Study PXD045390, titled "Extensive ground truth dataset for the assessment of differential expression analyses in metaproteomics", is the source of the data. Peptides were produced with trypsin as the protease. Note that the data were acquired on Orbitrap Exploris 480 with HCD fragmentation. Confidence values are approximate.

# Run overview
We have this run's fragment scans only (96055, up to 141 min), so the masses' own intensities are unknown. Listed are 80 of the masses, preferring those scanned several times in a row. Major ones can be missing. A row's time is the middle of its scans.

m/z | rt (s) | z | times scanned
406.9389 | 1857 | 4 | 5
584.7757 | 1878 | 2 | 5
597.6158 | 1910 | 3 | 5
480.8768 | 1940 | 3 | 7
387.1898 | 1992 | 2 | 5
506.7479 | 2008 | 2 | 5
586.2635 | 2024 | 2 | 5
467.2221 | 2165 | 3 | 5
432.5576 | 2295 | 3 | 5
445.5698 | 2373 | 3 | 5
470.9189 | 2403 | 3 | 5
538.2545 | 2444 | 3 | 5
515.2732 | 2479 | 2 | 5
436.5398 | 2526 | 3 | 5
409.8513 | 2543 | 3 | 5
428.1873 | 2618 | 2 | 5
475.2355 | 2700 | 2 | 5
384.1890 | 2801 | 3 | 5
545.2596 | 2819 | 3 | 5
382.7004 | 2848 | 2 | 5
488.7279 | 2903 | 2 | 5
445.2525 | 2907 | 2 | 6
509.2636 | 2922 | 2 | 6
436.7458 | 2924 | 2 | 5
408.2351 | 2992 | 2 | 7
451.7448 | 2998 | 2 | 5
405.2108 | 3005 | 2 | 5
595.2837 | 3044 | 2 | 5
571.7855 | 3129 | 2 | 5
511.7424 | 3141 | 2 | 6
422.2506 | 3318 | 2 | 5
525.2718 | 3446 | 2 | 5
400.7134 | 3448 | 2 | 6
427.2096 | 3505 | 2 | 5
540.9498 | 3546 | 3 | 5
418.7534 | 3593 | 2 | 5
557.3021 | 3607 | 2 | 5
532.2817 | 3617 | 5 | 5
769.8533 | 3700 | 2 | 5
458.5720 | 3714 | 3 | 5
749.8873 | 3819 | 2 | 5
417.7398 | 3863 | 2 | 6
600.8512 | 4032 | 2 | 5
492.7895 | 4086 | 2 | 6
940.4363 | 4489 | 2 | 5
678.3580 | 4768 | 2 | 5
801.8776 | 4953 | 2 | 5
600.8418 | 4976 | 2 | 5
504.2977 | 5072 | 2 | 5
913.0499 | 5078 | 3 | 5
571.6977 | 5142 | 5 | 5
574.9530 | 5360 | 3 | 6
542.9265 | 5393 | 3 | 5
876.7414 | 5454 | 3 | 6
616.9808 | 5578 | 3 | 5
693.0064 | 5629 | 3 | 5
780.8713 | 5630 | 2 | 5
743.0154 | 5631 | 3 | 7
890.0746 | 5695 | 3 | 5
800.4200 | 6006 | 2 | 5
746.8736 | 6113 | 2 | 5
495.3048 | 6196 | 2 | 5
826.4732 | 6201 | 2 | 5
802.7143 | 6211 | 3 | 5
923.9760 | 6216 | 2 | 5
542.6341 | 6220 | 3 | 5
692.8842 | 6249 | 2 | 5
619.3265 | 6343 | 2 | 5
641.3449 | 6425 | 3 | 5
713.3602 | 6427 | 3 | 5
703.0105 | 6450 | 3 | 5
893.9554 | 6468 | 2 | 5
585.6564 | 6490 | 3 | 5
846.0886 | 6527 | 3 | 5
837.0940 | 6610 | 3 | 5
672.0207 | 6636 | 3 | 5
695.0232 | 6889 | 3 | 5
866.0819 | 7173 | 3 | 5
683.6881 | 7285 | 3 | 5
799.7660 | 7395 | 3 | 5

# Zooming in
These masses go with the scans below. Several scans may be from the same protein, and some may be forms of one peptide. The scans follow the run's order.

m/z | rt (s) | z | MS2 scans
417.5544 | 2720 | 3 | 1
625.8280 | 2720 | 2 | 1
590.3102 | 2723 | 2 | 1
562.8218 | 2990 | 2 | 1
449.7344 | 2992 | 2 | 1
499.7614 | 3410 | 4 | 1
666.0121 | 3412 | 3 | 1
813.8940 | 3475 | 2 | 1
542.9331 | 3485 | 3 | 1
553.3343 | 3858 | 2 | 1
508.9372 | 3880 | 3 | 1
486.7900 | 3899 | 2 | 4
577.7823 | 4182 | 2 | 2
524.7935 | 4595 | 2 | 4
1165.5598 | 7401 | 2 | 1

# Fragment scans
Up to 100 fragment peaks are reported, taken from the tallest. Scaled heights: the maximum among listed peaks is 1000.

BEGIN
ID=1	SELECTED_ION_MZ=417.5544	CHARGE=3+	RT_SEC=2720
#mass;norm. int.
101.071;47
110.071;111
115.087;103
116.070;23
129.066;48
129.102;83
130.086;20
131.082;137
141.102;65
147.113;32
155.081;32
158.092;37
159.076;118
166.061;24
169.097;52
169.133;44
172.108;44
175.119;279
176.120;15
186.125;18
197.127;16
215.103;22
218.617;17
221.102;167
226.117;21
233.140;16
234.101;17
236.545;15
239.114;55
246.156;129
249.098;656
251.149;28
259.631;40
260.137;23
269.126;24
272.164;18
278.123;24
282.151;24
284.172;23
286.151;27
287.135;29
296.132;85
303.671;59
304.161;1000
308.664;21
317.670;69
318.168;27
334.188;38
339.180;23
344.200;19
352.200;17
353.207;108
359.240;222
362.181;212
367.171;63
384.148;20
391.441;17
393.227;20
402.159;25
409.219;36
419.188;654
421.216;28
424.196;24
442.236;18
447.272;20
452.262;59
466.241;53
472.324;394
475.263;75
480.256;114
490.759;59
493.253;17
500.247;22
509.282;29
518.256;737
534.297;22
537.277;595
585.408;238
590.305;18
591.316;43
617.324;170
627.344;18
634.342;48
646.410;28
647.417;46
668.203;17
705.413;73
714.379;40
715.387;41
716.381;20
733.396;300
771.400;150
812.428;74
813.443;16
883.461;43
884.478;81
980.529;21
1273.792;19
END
Potential peptides:
#1 AGTHIGPVVDER: 99%
Fragment annotation: 101.071: a2, 110.071: H immonium, 129.066: b2, 131.082: internal GT-28, 155.081: internal GP, 158.092: y1-17, 159.076: internal GT, 169.133: internal PV-28, 175.119: y1, 176.120: y1+i, 197.127: internal PV, 215.103: internal VD, 221.102: internal TH-18, 239.114: internal TH, 251.149: internal HI, 259.631: y4(2+), 260.137: b6-18(2+), 278.123: internal GTH-18, 286.151: y2-18, 287.135: y2-17, 296.132: internal GTH, 304.161: y2, 308.664: b7-18(2+), 317.670: b7(2+), 334.188: internal THI-18, 352.200: internal THI, 367.171: b4, 402.159: y3-17, 409.219: internal GTHI, 419.188: y3, 452.262: a5, 480.256: b5, 500.247: y4-18, 509.282: a6, 518.256: y4, 537.277: b6, 590.305: y11(2+), 617.324: y5, 714.379: y6, 715.387: b8-18, 733.396: b8, 771.400: y7, 884.478: y8

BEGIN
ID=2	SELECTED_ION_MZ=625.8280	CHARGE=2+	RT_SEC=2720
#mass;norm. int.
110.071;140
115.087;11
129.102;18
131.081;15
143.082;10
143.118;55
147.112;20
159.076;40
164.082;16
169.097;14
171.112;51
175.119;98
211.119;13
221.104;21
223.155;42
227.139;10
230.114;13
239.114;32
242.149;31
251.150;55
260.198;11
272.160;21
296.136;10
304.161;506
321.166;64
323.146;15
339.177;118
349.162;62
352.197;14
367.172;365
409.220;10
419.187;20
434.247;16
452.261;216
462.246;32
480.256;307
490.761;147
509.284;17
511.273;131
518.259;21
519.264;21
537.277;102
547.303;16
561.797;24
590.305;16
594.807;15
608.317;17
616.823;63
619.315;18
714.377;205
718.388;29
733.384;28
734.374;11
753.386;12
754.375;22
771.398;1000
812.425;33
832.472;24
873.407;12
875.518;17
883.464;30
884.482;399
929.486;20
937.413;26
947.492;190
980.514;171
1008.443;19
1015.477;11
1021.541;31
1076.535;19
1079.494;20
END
Same neutral mass as scan 1, in a different charge state and at about the same time. Recurring here: scan 1's y1, y2, y3, y4, y6, y7, y8 and y11(2+).
Potential peptides:
#1 AGTHIGPVVDER: 99%
Fragment annotation: 110.071: H immonium, 131.081: internal GT-28, 159.076: internal GT, 175.119: y1, 211.119: internal TH-28, 221.104: internal TH-18, 223.155: internal HI-28, 230.114: b3, 239.114: internal TH, 251.150: internal HI, 296.136: internal GTH, 304.161: y2, 339.177: a4, 349.162: b4-18, 352.197: internal THI, 367.172: b4, 409.220: internal GTHI, 419.187: y3, 452.261: a5, 462.246: b5-18, 480.256: b5, 509.284: a6, 511.273: y9(2+), 518.259: y4, 519.264: b6-18, 537.277: b6, 561.797: y10(2+), 590.305: y11(2+), 616.823: prec-18(2+), 714.377: y6, 753.386: y7-18, 754.375: y7-17, 771.398: y7, 832.472: b9, 884.482: y8, 929.486: b10-18, 947.492: b10, 1021.541: y9, 1076.535: b11
Looks chimeric with: AVAAGM(ox)NPM(ox)DLK (2+), giving 147.112: y1, 171.112: b2, 242.149: b3, 260.198: y2, 619.315: y5, 937.413: y8, 1008.443: y9

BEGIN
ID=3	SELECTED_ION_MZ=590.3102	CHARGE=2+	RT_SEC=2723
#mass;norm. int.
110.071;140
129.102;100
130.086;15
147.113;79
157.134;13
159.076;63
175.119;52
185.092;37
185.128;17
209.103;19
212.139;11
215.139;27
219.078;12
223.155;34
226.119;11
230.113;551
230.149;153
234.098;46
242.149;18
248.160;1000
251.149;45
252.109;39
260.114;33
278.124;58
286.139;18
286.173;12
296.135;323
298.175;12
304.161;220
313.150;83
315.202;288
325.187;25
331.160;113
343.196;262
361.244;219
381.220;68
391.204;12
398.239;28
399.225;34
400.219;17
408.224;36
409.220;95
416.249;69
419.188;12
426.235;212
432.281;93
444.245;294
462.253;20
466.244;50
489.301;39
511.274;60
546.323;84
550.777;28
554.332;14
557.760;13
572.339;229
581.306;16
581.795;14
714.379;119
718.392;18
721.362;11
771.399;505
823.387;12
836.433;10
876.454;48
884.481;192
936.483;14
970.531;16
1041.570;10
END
Against scan 1, this peptide measures about 71.04 Da lighter. The peaks in common include scan 1's y1, y2, y3, y6, y7 and y8. Shifted by that mass: that scan's b4 to 296.135 (b3 here), b5 to 409.220 (b4 here), b6 to 466.244 (b5 here).
Potential peptides:
#1 GTHIGPVVDER: 99%
Fragment annotation: 110.071: H immonium, 159.076: b2, 175.119: y1, 278.124: b3-18, 296.135: b3, 304.161: y2, 381.220: b8(2+), 391.204: b4-18, 409.220: b4, 419.188: y3, 466.244: b5, 511.274: y9(2+), 581.306: prec-18(2+), 581.795: prec-17(2+), 714.379: y6, 771.399: y7, 876.454: b9, 884.481: y8

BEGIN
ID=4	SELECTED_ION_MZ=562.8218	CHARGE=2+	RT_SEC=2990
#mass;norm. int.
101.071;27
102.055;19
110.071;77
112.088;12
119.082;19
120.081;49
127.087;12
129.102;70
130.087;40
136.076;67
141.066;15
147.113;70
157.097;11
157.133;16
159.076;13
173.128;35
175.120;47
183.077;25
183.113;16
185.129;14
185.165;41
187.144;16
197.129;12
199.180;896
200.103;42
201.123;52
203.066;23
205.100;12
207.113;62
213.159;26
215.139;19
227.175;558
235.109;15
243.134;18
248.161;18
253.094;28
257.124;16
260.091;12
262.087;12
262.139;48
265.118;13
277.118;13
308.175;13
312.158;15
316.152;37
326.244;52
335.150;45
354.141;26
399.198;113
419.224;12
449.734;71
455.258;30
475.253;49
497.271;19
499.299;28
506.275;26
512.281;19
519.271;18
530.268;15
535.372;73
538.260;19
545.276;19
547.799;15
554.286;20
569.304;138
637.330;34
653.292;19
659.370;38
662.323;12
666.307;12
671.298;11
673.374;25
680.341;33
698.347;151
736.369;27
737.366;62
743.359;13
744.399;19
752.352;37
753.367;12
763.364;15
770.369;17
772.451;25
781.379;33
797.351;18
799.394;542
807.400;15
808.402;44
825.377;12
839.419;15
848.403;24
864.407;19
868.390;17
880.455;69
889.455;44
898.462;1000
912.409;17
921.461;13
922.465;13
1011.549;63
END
Potential peptides:
#1 LIVTEGIHDK: 99%
Fragment annotation: 102.055: E immonium, 110.071: H immonium, 129.102: y1-18, 130.087: y1-17, 147.113: y1, 173.128: internal VT-28, 183.113: internal VT-18, 185.165: internal IV-28, 199.180: a2, 201.123: internal VT, 213.159: internal IV, 227.175: b2, 253.094: internal HD, 262.139: y2, 326.244: b3, 399.198: y3, 449.734: y8(2+), 497.271: y9-18(2+), 506.275: y9(2+), 512.281: y4, 569.304: y5, 680.341: y6-18, 698.347: y6, 781.379: y7-18, 799.394: y7, 880.455: y8-18, 898.462: y8, 1011.549: y9

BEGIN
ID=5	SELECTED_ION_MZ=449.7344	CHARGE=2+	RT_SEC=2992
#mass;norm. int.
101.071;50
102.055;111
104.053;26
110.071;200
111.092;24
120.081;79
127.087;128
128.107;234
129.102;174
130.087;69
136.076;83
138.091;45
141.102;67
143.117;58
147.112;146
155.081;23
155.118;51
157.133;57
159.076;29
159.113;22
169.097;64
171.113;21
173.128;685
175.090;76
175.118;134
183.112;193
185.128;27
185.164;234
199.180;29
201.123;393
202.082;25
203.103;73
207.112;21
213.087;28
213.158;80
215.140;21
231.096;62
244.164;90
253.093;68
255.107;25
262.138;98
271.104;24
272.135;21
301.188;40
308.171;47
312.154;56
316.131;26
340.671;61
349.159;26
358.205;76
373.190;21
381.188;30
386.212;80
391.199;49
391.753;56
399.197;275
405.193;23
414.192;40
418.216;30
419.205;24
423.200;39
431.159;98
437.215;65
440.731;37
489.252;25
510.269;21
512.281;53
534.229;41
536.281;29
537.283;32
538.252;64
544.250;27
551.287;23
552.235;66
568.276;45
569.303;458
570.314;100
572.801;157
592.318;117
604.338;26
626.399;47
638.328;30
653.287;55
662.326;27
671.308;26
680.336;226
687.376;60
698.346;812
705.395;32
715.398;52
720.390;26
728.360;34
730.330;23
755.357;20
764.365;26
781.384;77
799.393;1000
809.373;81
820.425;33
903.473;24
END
Compared with scan 4, the neutral mass is about 226.17 Da lighter. Shared peaks include that scan's y1, y2, y3, y4, y5, y6 and y7.
Potential peptides:
#1 VTEGIHDK: 99%
Fragment annotation: 102.055: E immonium, 110.071: H immonium, 129.102: y1-18, 130.087: y1-17, 143.117: internal GI-28, 147.112: y1, 171.113: internal GI, 173.128: a2, 183.112: b2-18, 201.123: b2, 203.103: internal TE-28, 213.087: internal TE-18, 231.096: internal TE, 253.093: internal HD, 262.138: y2, 308.171: internal GIH, 312.154: b3-18, 340.671: y6-18(2+), 381.188: y3-18, 399.197: y3, 423.200: internal GIHD, 437.215: internal EGIH, 440.731: prec-18(2+), 512.281: y4, 551.287: y5-18, 569.303: y5, 680.336: y6-18, 698.346: y6, 781.384: y7-18, 799.393: y7

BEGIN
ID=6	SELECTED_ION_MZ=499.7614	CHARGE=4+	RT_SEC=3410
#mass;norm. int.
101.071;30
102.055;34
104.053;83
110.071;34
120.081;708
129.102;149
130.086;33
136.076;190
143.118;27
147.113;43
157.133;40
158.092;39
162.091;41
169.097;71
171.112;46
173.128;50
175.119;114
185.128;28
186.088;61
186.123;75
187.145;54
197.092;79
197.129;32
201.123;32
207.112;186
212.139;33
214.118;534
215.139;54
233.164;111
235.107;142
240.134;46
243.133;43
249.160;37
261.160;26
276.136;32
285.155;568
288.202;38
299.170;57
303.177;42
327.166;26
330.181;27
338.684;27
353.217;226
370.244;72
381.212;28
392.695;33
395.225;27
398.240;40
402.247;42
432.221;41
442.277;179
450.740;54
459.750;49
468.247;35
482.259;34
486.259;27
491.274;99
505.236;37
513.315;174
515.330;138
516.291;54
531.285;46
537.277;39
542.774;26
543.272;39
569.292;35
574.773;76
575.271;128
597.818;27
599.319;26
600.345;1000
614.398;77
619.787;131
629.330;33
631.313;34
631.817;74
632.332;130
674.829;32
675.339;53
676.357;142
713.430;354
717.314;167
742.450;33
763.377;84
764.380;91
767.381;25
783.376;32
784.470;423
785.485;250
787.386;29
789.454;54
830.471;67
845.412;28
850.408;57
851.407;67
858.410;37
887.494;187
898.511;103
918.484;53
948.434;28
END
Potential peptides:
#1 QLKTDTDYIEIGKSEGAK: 90%
Fragment annotation: 101.071: a1, 102.055: E immonium, 129.102: y1-18, 130.086: y1-17, 136.076: Y immonium, 147.113: y1, 201.123: y2-17, 285.155: b5-17(2+), 338.684: y7(2+), 353.217: b3-17, 370.244: b3, 392.695: b7-18(2+), 395.225: y8(2+), 450.740: y9-18(2+), 459.750: y9(2+), 516.291: y10(2+), 569.292: b5-17, 597.818: y11(2+), 676.357: y7, 763.377: y14(2+), 789.454: y8, 918.484: y9, 948.434: b8-17
Looks chimeric with: VNAISAGPIR (2+), giving 175.119: y1, 214.118: b2, 288.202: y2, 398.240: b4, 442.277: y4, 513.315: y5, 600.345: y6, 713.430: y7, 784.470: y8, 898.511: y9

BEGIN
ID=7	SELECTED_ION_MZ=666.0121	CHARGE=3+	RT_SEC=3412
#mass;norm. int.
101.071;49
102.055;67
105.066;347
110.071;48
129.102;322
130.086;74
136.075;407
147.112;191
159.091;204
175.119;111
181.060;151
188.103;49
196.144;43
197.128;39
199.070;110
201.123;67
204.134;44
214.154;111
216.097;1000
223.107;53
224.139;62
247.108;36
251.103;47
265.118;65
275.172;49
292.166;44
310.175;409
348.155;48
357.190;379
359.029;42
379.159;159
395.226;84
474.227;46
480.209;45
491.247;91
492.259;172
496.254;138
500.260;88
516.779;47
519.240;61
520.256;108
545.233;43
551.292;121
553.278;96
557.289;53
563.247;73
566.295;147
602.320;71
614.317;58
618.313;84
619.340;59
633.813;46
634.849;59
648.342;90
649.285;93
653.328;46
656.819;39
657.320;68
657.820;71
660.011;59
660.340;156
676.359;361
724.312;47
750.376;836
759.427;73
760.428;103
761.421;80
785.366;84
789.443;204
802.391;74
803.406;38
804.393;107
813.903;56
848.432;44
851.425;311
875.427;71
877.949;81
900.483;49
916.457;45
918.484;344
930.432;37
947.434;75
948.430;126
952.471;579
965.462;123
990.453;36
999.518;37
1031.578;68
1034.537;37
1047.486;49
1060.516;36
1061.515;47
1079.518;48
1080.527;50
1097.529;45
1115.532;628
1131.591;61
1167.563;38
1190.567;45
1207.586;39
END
The same neutral mass as scan 6, in a different charge state and at about the same time. Shared peaks include scan 6's y1, y7, y8, y8(2+) and y9.
Potential peptides:
#1 QLKTDTDYIEIGKSEGAK: 99%
Fragment annotation: 101.071: a1, 102.055: E immonium, 129.102: y1-18, 130.086: y1-17, 136.075: Y immonium, 147.112: y1, 201.123: y2-17, 214.154: a2, 224.139: b2-18, 275.172: y3, 310.175: y6(2+), 395.226: y8(2+), 474.227: y5-17, 491.247: y5, 602.320: y6-17, 619.340: y6, 660.011: prec-18(3+), 660.340: prec-17(3+), 676.359: y7, 785.366: b7-17, 789.443: y8, 802.391: b7, 813.903: y15(2+), 877.949: y16(2+), 900.483: y9-18, 916.457: b17-18(2+), 918.484: y9, 947.434: b8-18, 948.430: b8-17, 965.462: b8, 1031.578: y10, 1060.516: b9-18, 1061.515: b9-17, 1190.567: b10-17, 1207.586: b10
Looks chimeric with: SQYTTPSEYVR (2+), giving 175.119: y1, 216.097: b2, 379.159: b3, 480.209: b4, 566.295: y4, 653.328: y5, 750.376: y6, 851.425: y7, 952.471: y8, 1115.532: y9

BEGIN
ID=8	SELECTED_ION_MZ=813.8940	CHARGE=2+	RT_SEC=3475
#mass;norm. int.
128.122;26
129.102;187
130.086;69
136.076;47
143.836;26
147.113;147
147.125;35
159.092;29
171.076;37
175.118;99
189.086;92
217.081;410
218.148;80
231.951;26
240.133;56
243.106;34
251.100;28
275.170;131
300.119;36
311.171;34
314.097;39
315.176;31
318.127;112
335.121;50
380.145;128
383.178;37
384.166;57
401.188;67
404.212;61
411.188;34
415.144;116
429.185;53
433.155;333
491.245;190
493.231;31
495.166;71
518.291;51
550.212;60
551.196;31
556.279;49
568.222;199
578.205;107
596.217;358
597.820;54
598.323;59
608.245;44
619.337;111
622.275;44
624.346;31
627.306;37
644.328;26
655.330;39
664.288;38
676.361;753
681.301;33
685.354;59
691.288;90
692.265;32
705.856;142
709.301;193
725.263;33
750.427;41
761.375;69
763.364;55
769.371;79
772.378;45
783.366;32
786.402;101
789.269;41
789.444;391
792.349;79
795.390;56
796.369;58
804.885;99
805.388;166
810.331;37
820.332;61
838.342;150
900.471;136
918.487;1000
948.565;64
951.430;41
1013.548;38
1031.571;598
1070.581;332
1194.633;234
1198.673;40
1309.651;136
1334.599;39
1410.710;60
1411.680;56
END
Against scan 7, this peptide measures about 369.24 Da lighter. Shared peaks include that scan's y1, y3, y5, y6, y7, y8, y9 and y10. Moved by the same mass: scan 7's b7 to 433.155 (b4 here), b8 to 596.217 (b5 here), b10 to 838.342 (b7 here).
Potential peptides:
#1 TDTDYIEIGKSEGAK: 99%
Fragment annotation: 129.102: y1-18, 130.086: y1-17, 136.076: Y immonium, 147.113: y1, 189.086: a2, 217.081: b2, 218.148: y2, 275.170: y3, 300.119: b3-18, 318.127: b3, 380.145: internal TDY, 404.212: y4, 415.144: b4-18, 433.155: b4, 491.245: y5, 493.231: internal TDYI, 568.222: a5, 578.205: b5-18, 596.217: b5, 597.820: y11(2+), 598.323: y11(2+)+i, 619.337: y6, 655.330: y12(2+), 676.361: y7, 691.288: b6-18, 705.856: y13(2+), 709.301: b6, 763.364: y14(2+), 789.444: y8, 804.885: prec-18(2+), 805.388: prec-17(2+), 820.332: b7-18, 838.342: b7, 900.471: y9-18, 918.487: y9, 951.430: b8, 1013.548: y10-18, 1031.571: y10, 1194.633: y11, 1309.651: y12, 1334.599: b12-18, 1410.710: y13
Looks chimeric with: ANGWKPVIAGDTAGAAK (2+), giving 243.106: b3, 429.185: b4, 518.291: y6, 761.375: y9, 1070.581: y12, 1198.673: y13

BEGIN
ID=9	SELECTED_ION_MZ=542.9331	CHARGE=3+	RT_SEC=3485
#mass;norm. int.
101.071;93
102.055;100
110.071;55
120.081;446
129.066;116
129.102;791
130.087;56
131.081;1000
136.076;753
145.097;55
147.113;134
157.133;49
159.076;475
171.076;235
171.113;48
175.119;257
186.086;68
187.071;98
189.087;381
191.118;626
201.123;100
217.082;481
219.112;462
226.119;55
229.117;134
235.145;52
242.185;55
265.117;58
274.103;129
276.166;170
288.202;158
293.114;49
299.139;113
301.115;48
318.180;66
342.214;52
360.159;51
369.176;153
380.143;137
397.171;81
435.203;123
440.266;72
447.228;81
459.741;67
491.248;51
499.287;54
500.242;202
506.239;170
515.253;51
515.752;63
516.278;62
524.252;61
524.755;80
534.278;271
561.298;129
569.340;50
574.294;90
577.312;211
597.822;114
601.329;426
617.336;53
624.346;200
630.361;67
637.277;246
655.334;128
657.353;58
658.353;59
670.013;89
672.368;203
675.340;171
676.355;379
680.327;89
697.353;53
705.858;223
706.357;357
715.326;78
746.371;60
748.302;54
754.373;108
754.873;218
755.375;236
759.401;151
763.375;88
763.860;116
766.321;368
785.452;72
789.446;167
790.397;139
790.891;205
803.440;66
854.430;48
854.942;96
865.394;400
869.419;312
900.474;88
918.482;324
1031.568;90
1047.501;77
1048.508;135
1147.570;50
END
Same neutral mass as scan 8, at another charge and at about the same time. Recurring here: that scan's y7, y8, y9, y10, y11(2+), y12(2+), y13(2+) and y14(2+).
Potential peptides:
#1 TDTDYIEIGKSEGAK: 99%
Fragment annotation: 102.055: E immonium, 129.102: y1-18, 130.087: y1-17, 136.076: Y immonium, 147.113: y1, 189.087: a2, 201.123: y2-17, 217.082: b2, 380.143: internal TDY, 459.741: y9(2+), 491.248: y5, 597.822: y11(2+), 601.329: y6-18, 655.334: y12(2+), 658.353: y7-18, 676.355: y7, 697.353: y13-17(2+), 705.858: y13(2+), 706.357: y13(2+)+i, 754.373: y14-18(2+), 763.375: y14(2+), 789.446: y8, 900.474: y9-18, 918.482: y9, 1031.568: y10
Looks chimeric with: SADALKAPTYVEDKNSGELR (4+), giving 159.076: b2, 175.119: y1, 274.103: b3, 288.202: y2, 561.298: y5, 657.353: b7, 675.340: y6, 803.440: y7, 1047.501: y9

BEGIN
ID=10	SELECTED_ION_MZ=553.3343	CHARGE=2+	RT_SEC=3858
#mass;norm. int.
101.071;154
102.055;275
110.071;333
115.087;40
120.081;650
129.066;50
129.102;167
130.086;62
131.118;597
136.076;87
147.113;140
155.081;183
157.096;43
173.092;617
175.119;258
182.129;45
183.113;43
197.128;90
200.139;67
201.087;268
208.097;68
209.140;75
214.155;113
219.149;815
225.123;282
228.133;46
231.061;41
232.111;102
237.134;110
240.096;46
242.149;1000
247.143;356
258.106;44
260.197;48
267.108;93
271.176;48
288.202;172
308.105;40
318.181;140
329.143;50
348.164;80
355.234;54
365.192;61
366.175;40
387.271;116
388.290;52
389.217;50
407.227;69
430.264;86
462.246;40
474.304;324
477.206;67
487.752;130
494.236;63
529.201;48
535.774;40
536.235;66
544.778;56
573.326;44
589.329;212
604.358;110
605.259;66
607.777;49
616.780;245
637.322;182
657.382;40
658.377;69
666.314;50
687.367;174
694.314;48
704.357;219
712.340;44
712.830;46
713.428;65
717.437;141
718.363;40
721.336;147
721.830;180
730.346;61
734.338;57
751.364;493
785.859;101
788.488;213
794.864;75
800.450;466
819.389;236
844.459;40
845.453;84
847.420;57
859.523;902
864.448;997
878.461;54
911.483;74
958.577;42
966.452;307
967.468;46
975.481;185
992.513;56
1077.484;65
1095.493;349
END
Potential peptides:
#1 FVAALTDKLK: 99%
Fragment annotation: 120.081: F immonium, 129.102: y1-18, 130.086: y1-17, 147.113: y1, 219.149: a2, 242.149: internal VAA, 247.143: b2, 260.197: y2, 318.181: b3, 355.234: internal VAAL, 388.290: y3, 389.217: b4, 430.264: y8(2+), 604.358: y5, 717.437: y6, 718.363: b7, 788.488: y7, 859.523: y8, 958.577: y9
Looks chimeric with: AEQVHEFDDDSVLR (3+), giving 175.119: y1, 201.087: b2, 288.202: y2, 329.143: b3, 387.271: y3, 474.304: y4, 589.329: y5, 694.314: b6, 704.357: y6, 966.452: y8, 1095.493: y9

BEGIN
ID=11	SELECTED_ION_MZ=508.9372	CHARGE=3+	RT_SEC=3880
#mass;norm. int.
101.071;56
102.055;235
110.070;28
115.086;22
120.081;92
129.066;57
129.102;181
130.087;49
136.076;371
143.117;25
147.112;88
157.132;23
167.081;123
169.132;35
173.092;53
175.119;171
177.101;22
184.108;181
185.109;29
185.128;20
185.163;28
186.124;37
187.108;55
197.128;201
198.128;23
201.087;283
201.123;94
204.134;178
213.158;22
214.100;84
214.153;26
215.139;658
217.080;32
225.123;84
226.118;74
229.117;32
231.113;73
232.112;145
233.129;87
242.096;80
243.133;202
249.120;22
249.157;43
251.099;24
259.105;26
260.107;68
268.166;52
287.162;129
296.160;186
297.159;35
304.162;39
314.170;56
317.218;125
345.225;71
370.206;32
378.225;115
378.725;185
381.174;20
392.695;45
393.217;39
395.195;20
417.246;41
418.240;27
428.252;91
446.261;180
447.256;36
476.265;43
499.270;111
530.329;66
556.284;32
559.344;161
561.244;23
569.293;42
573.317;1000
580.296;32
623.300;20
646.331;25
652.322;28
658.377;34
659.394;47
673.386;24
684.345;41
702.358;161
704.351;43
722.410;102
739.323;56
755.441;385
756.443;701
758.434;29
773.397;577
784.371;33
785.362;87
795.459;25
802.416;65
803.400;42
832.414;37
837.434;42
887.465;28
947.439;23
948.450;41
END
Potential peptides:
#1 QLKTDTDYIEIGK isolated at M+1: 98%
Fragment annotation: 101.071: a1, 102.055: E immonium, 129.102: y1-18, 130.087: y1-17, 136.076: Y immonium, 147.112: y1, 186.124: y2-18, 187.108: y2-17, 204.134: y2, 214.153: a2, 225.123: b2-17, 317.218: y3, 392.695: b7-18(2+), 428.252: y4-18, 446.261: y4, 559.344: y5, 569.293: b5-17, 652.322: b11-17(2+), 722.410: y6, 785.362: b7-17, 837.434: y7, 947.439: b8-18, 948.450: b8-18+i

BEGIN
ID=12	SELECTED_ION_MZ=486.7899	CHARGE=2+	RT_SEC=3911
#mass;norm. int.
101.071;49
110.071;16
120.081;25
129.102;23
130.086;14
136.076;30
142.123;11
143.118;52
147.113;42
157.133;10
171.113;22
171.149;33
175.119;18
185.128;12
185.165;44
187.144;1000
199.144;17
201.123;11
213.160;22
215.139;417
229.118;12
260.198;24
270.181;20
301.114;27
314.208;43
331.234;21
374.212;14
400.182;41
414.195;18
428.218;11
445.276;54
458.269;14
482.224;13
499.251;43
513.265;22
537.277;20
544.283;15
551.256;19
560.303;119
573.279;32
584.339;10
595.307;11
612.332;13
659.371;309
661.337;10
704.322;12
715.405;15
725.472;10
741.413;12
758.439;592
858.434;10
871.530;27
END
Potential peptides:
#1 TLVVDNALK: 99%
Fragment annotation: 129.102: y1-18, 130.086: y1-17, 147.113: y1, 157.133: internal AL-28, 171.149: internal VV-28, 185.128: internal AL, 185.165: internal LV-28, 187.144: a2, 199.144: internal VV, 213.160: internal LV, 215.139: b2, 260.198: y2, 301.114: internal DNA, 314.208: b3, 331.234: y3, 400.182: internal VDNA, 414.195: internal DNAL, 445.276: y4, 560.303: y5, 659.371: y6, 741.413: y7-17, 758.439: y7, 871.530: y8

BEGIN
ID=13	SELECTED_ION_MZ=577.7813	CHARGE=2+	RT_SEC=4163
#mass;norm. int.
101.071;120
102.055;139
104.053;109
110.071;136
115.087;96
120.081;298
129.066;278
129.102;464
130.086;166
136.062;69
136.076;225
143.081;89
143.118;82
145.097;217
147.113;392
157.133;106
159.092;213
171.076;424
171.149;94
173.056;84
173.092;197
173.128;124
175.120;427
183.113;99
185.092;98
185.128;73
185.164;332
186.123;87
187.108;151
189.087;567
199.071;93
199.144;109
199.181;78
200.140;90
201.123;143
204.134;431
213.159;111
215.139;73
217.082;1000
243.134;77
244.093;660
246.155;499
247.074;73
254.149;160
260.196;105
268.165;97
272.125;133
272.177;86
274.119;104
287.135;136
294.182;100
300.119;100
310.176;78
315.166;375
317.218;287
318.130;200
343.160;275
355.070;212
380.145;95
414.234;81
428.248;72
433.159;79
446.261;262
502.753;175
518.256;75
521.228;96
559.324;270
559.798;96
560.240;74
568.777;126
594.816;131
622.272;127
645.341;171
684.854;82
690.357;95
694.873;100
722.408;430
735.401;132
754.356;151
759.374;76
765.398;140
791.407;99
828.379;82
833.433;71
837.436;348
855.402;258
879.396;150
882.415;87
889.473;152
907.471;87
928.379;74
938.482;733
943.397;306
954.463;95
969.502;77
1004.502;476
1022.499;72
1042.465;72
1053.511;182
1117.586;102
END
Against scan 8, the neutral mass is about 472.23 Da lighter. Recurring here: that scan's b2, b3, b4 and y1. Shifted by that mass: that scan's y7 to 204.134 (y2 here), y8 to 317.218 (y3 here), y9 to 446.261 (y4 here), y11 to 722.408 (y6 here), y12 to 837.436 (y7 here).
Potential peptides:
#1 TDTDYIEIGK: 99%
Fragment annotation: 102.055: E immonium, 129.102: y1-18, 130.086: y1-17, 136.076: Y immonium, 147.113: y1, 186.123: y2-18, 187.108: y2-17, 189.087: a2, 199.071: b2-18, 204.134: y2, 217.082: b2, 300.119: b3-18, 317.218: y3, 318.130: b3, 380.145: internal TDY, 428.248: y4-18, 433.159: b4, 446.261: y4, 518.256: y9-18(2+), 521.228: internal DYIE, 568.777: prec-18(2+), 722.408: y6, 837.436: y7, 938.482: y8, 1053.511: y9

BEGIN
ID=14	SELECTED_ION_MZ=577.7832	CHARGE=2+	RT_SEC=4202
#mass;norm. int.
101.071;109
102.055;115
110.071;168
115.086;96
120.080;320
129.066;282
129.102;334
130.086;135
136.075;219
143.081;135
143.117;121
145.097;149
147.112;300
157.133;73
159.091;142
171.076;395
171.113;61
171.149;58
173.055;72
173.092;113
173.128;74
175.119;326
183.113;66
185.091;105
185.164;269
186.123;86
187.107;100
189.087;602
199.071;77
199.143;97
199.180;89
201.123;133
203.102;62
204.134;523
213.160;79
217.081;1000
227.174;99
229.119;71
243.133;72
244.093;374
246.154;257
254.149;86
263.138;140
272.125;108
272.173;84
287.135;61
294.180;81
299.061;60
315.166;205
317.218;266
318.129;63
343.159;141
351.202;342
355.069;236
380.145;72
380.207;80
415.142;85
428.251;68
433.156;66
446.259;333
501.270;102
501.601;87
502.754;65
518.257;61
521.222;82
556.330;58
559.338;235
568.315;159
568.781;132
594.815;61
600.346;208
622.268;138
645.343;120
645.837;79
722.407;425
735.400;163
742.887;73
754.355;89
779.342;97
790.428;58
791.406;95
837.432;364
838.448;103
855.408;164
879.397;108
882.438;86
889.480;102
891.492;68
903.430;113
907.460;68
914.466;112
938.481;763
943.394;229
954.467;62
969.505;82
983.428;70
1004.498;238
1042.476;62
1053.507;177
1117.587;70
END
The same precursor as scan 13. Recurring here: scan 13's y1, y2, y3, y4, y6, y7, y8 and y9.
Potential peptides:
#1 TDTDYIEIGK: 99%
Fragment annotation: 102.055: E immonium, 129.102: y1-18, 130.086: y1-17, 136.075: Y immonium, 147.112: y1, 186.123: y2-18, 187.107: y2-17, 189.087: a2, 199.071: b2-18, 204.134: y2, 217.081: b2, 317.218: y3, 318.129: b3, 380.145: internal TDY, 415.142: b4-18, 428.251: y4-18, 433.156: b4, 446.259: y4, 518.257: y9-18(2+), 521.222: internal DYIE, 559.338: y5, 568.781: prec-18(2+), 722.407: y6, 837.432: y7, 938.481: y8, 1053.507: y9

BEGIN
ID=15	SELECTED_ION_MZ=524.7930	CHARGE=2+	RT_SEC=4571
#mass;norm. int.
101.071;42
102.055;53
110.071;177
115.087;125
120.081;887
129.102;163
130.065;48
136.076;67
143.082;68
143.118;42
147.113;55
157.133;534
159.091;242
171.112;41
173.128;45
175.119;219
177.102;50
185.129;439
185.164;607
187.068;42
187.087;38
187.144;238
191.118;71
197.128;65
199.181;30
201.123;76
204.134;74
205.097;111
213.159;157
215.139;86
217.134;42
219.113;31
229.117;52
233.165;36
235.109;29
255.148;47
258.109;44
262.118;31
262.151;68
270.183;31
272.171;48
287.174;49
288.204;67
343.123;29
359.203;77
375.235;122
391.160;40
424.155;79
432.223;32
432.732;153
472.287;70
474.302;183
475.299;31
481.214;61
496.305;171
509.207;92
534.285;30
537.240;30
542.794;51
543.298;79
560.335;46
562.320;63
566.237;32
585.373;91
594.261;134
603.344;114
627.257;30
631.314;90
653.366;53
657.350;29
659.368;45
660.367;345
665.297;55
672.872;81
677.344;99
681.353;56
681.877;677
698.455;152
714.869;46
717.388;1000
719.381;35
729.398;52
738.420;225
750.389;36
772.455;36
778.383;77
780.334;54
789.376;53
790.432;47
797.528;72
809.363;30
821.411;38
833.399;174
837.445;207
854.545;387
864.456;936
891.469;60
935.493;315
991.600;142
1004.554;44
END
Potential peptides:
#1 LAFGGEVISR: 98%
Fragment annotation: 102.055: E immonium, 120.081: F immonium, 157.133: a2, 173.128: internal IS-28, 175.119: y1, 177.102: internal FG-28, 185.129: b2, 191.118: internal AF-28, 201.123: internal IS, 205.097: internal FG, 219.113: internal AF, 229.117: internal EV, 262.118: internal FGG, 262.151: y2, 375.235: y3, 391.160: internal FGGE, 432.732: y8(2+), 474.302: y4, 603.344: y5, 660.367: y6, 717.388: y7, 864.456: y8, 935.493: y9
Looks chimeric with: VLGGEGAHGVIILSPR (3+), giving 213.159: b2, 270.183: b3, 272.171: y2, 359.203: y3, 472.287: y4, 585.373: y5, 698.455: y6, 778.383: b9, 797.528: y7, 854.545: y8, 991.600: y9

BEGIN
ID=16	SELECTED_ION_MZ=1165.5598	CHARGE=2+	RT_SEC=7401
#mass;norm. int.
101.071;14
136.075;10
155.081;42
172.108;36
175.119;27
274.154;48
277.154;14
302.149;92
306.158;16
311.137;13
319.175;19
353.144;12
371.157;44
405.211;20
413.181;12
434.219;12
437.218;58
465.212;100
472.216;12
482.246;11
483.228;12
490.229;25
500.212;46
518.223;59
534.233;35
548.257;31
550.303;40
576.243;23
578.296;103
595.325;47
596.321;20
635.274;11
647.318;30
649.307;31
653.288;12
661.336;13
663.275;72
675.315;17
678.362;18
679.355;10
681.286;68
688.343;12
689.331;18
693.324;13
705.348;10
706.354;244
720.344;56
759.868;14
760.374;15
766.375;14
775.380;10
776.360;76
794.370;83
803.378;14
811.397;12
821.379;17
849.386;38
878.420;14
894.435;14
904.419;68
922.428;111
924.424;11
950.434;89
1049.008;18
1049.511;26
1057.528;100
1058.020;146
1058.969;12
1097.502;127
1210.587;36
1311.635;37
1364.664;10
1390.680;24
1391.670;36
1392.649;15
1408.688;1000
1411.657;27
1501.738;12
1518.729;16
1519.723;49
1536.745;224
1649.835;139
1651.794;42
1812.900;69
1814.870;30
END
Potential peptides:
#1 DTPGFYLQPTLFTEATNQMR: 99%
Fragment annotation: 101.071: Q immonium, 136.075: Y immonium, 155.081: internal PG, 175.119: y1, 277.154: internal YL, 302.149: internal PGF, 306.158: y2, 311.137: internal FY, 353.144: b4-18, 371.157: b4, 405.211: internal YLQ, 434.219: y3, 465.212: internal PGFY, 490.229: a5, 500.212: b5-18, 518.223: b5, 548.257: y4, 578.296: internal PGFYL, 647.318: y11-18(2+), 649.307: y5, 653.288: a6, 663.275: b6-18, 681.286: b6, 706.354: internal PGFYLQ, 720.344: y6, 759.868: y13-18(2+), 760.374: y13-18(2+)+i, 766.375: a7, 776.360: b7-18, 794.370: b7, 849.386: y7, 894.435: a8, 904.419: b8-18, 922.428: b8, 950.434: y8, 1049.008: y18-17(2+), 1049.511: y18-17(2+)+i, 1057.528: y18(2+), 1058.020: y18(2+)+i, 1097.502: y9, 1210.587: y10, 1311.635: y11, 1390.680: y12-18, 1391.670: y12-17, 1408.688: y12, 1518.729: y13-18, 1519.723: y13-17, 1536.745: y13, 1649.835: y14, 1812.900: y15

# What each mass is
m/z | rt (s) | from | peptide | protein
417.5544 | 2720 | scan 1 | AGTHIGPVVDER | Aldehyde dehydrogenase (Q1MD75)
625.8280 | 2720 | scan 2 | AGTHIGPVVDER | Aldehyde dehydrogenase (Q1MD75)
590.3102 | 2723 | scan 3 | GTHIGPVVDER | Aldehyde dehydrogenase (Q1MD75)
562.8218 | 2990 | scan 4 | LIVTEGIHDK | Aldehyde dehydrogenase (Q1MD75)
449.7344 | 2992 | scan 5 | VTEGIHDK | Aldehyde dehydrogenase (Q1MD75)
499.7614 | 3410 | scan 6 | QLKTDTDYIEIGKSEGAK | Aldehyde dehydrogenase (Q1MD75)
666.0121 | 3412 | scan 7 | QLKTDTDYIEIGKSEGAK | Aldehyde dehydrogenase (Q1MD75)
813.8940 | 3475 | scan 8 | TDTDYIEIGKSEGAK | Aldehyde dehydrogenase (Q1MD75)
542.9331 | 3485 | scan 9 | TDTDYIEIGKSEGAK | Aldehyde dehydrogenase (Q1MD75)
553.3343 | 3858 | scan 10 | FVAALTDKLK | Aldehyde dehydrogenase (Q1MD75)
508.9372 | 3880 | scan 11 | QLKTDTDYIEIGK isolated at M+1 | Aldehyde dehydrogenase (Q1MD75)
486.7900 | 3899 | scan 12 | TLVVDNALK | Aldehyde dehydrogenase (Q1MD75)
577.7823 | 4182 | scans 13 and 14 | TDTDYIEIGK | Aldehyde dehydrogenase (Q1MD75)
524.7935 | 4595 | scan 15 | LAFGGEVISR | Aldehyde dehydrogenase (Q1MD75)
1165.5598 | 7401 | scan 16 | DTPGFYLQPTLFTEATNQMR | Aldehyde dehydrogenase (Q1MD75)

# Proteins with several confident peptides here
- Scans 1, 2, 3, 4, 5, 6, 7, 8, 9, 10, 11, 12, 13, 14, 15 and 16: 12 peptides of Aldehyde dehydrogenase (RL3613, Q1MD75, Rhizobium johnstonii). These scans cover residues 286-374 of its 477 residues.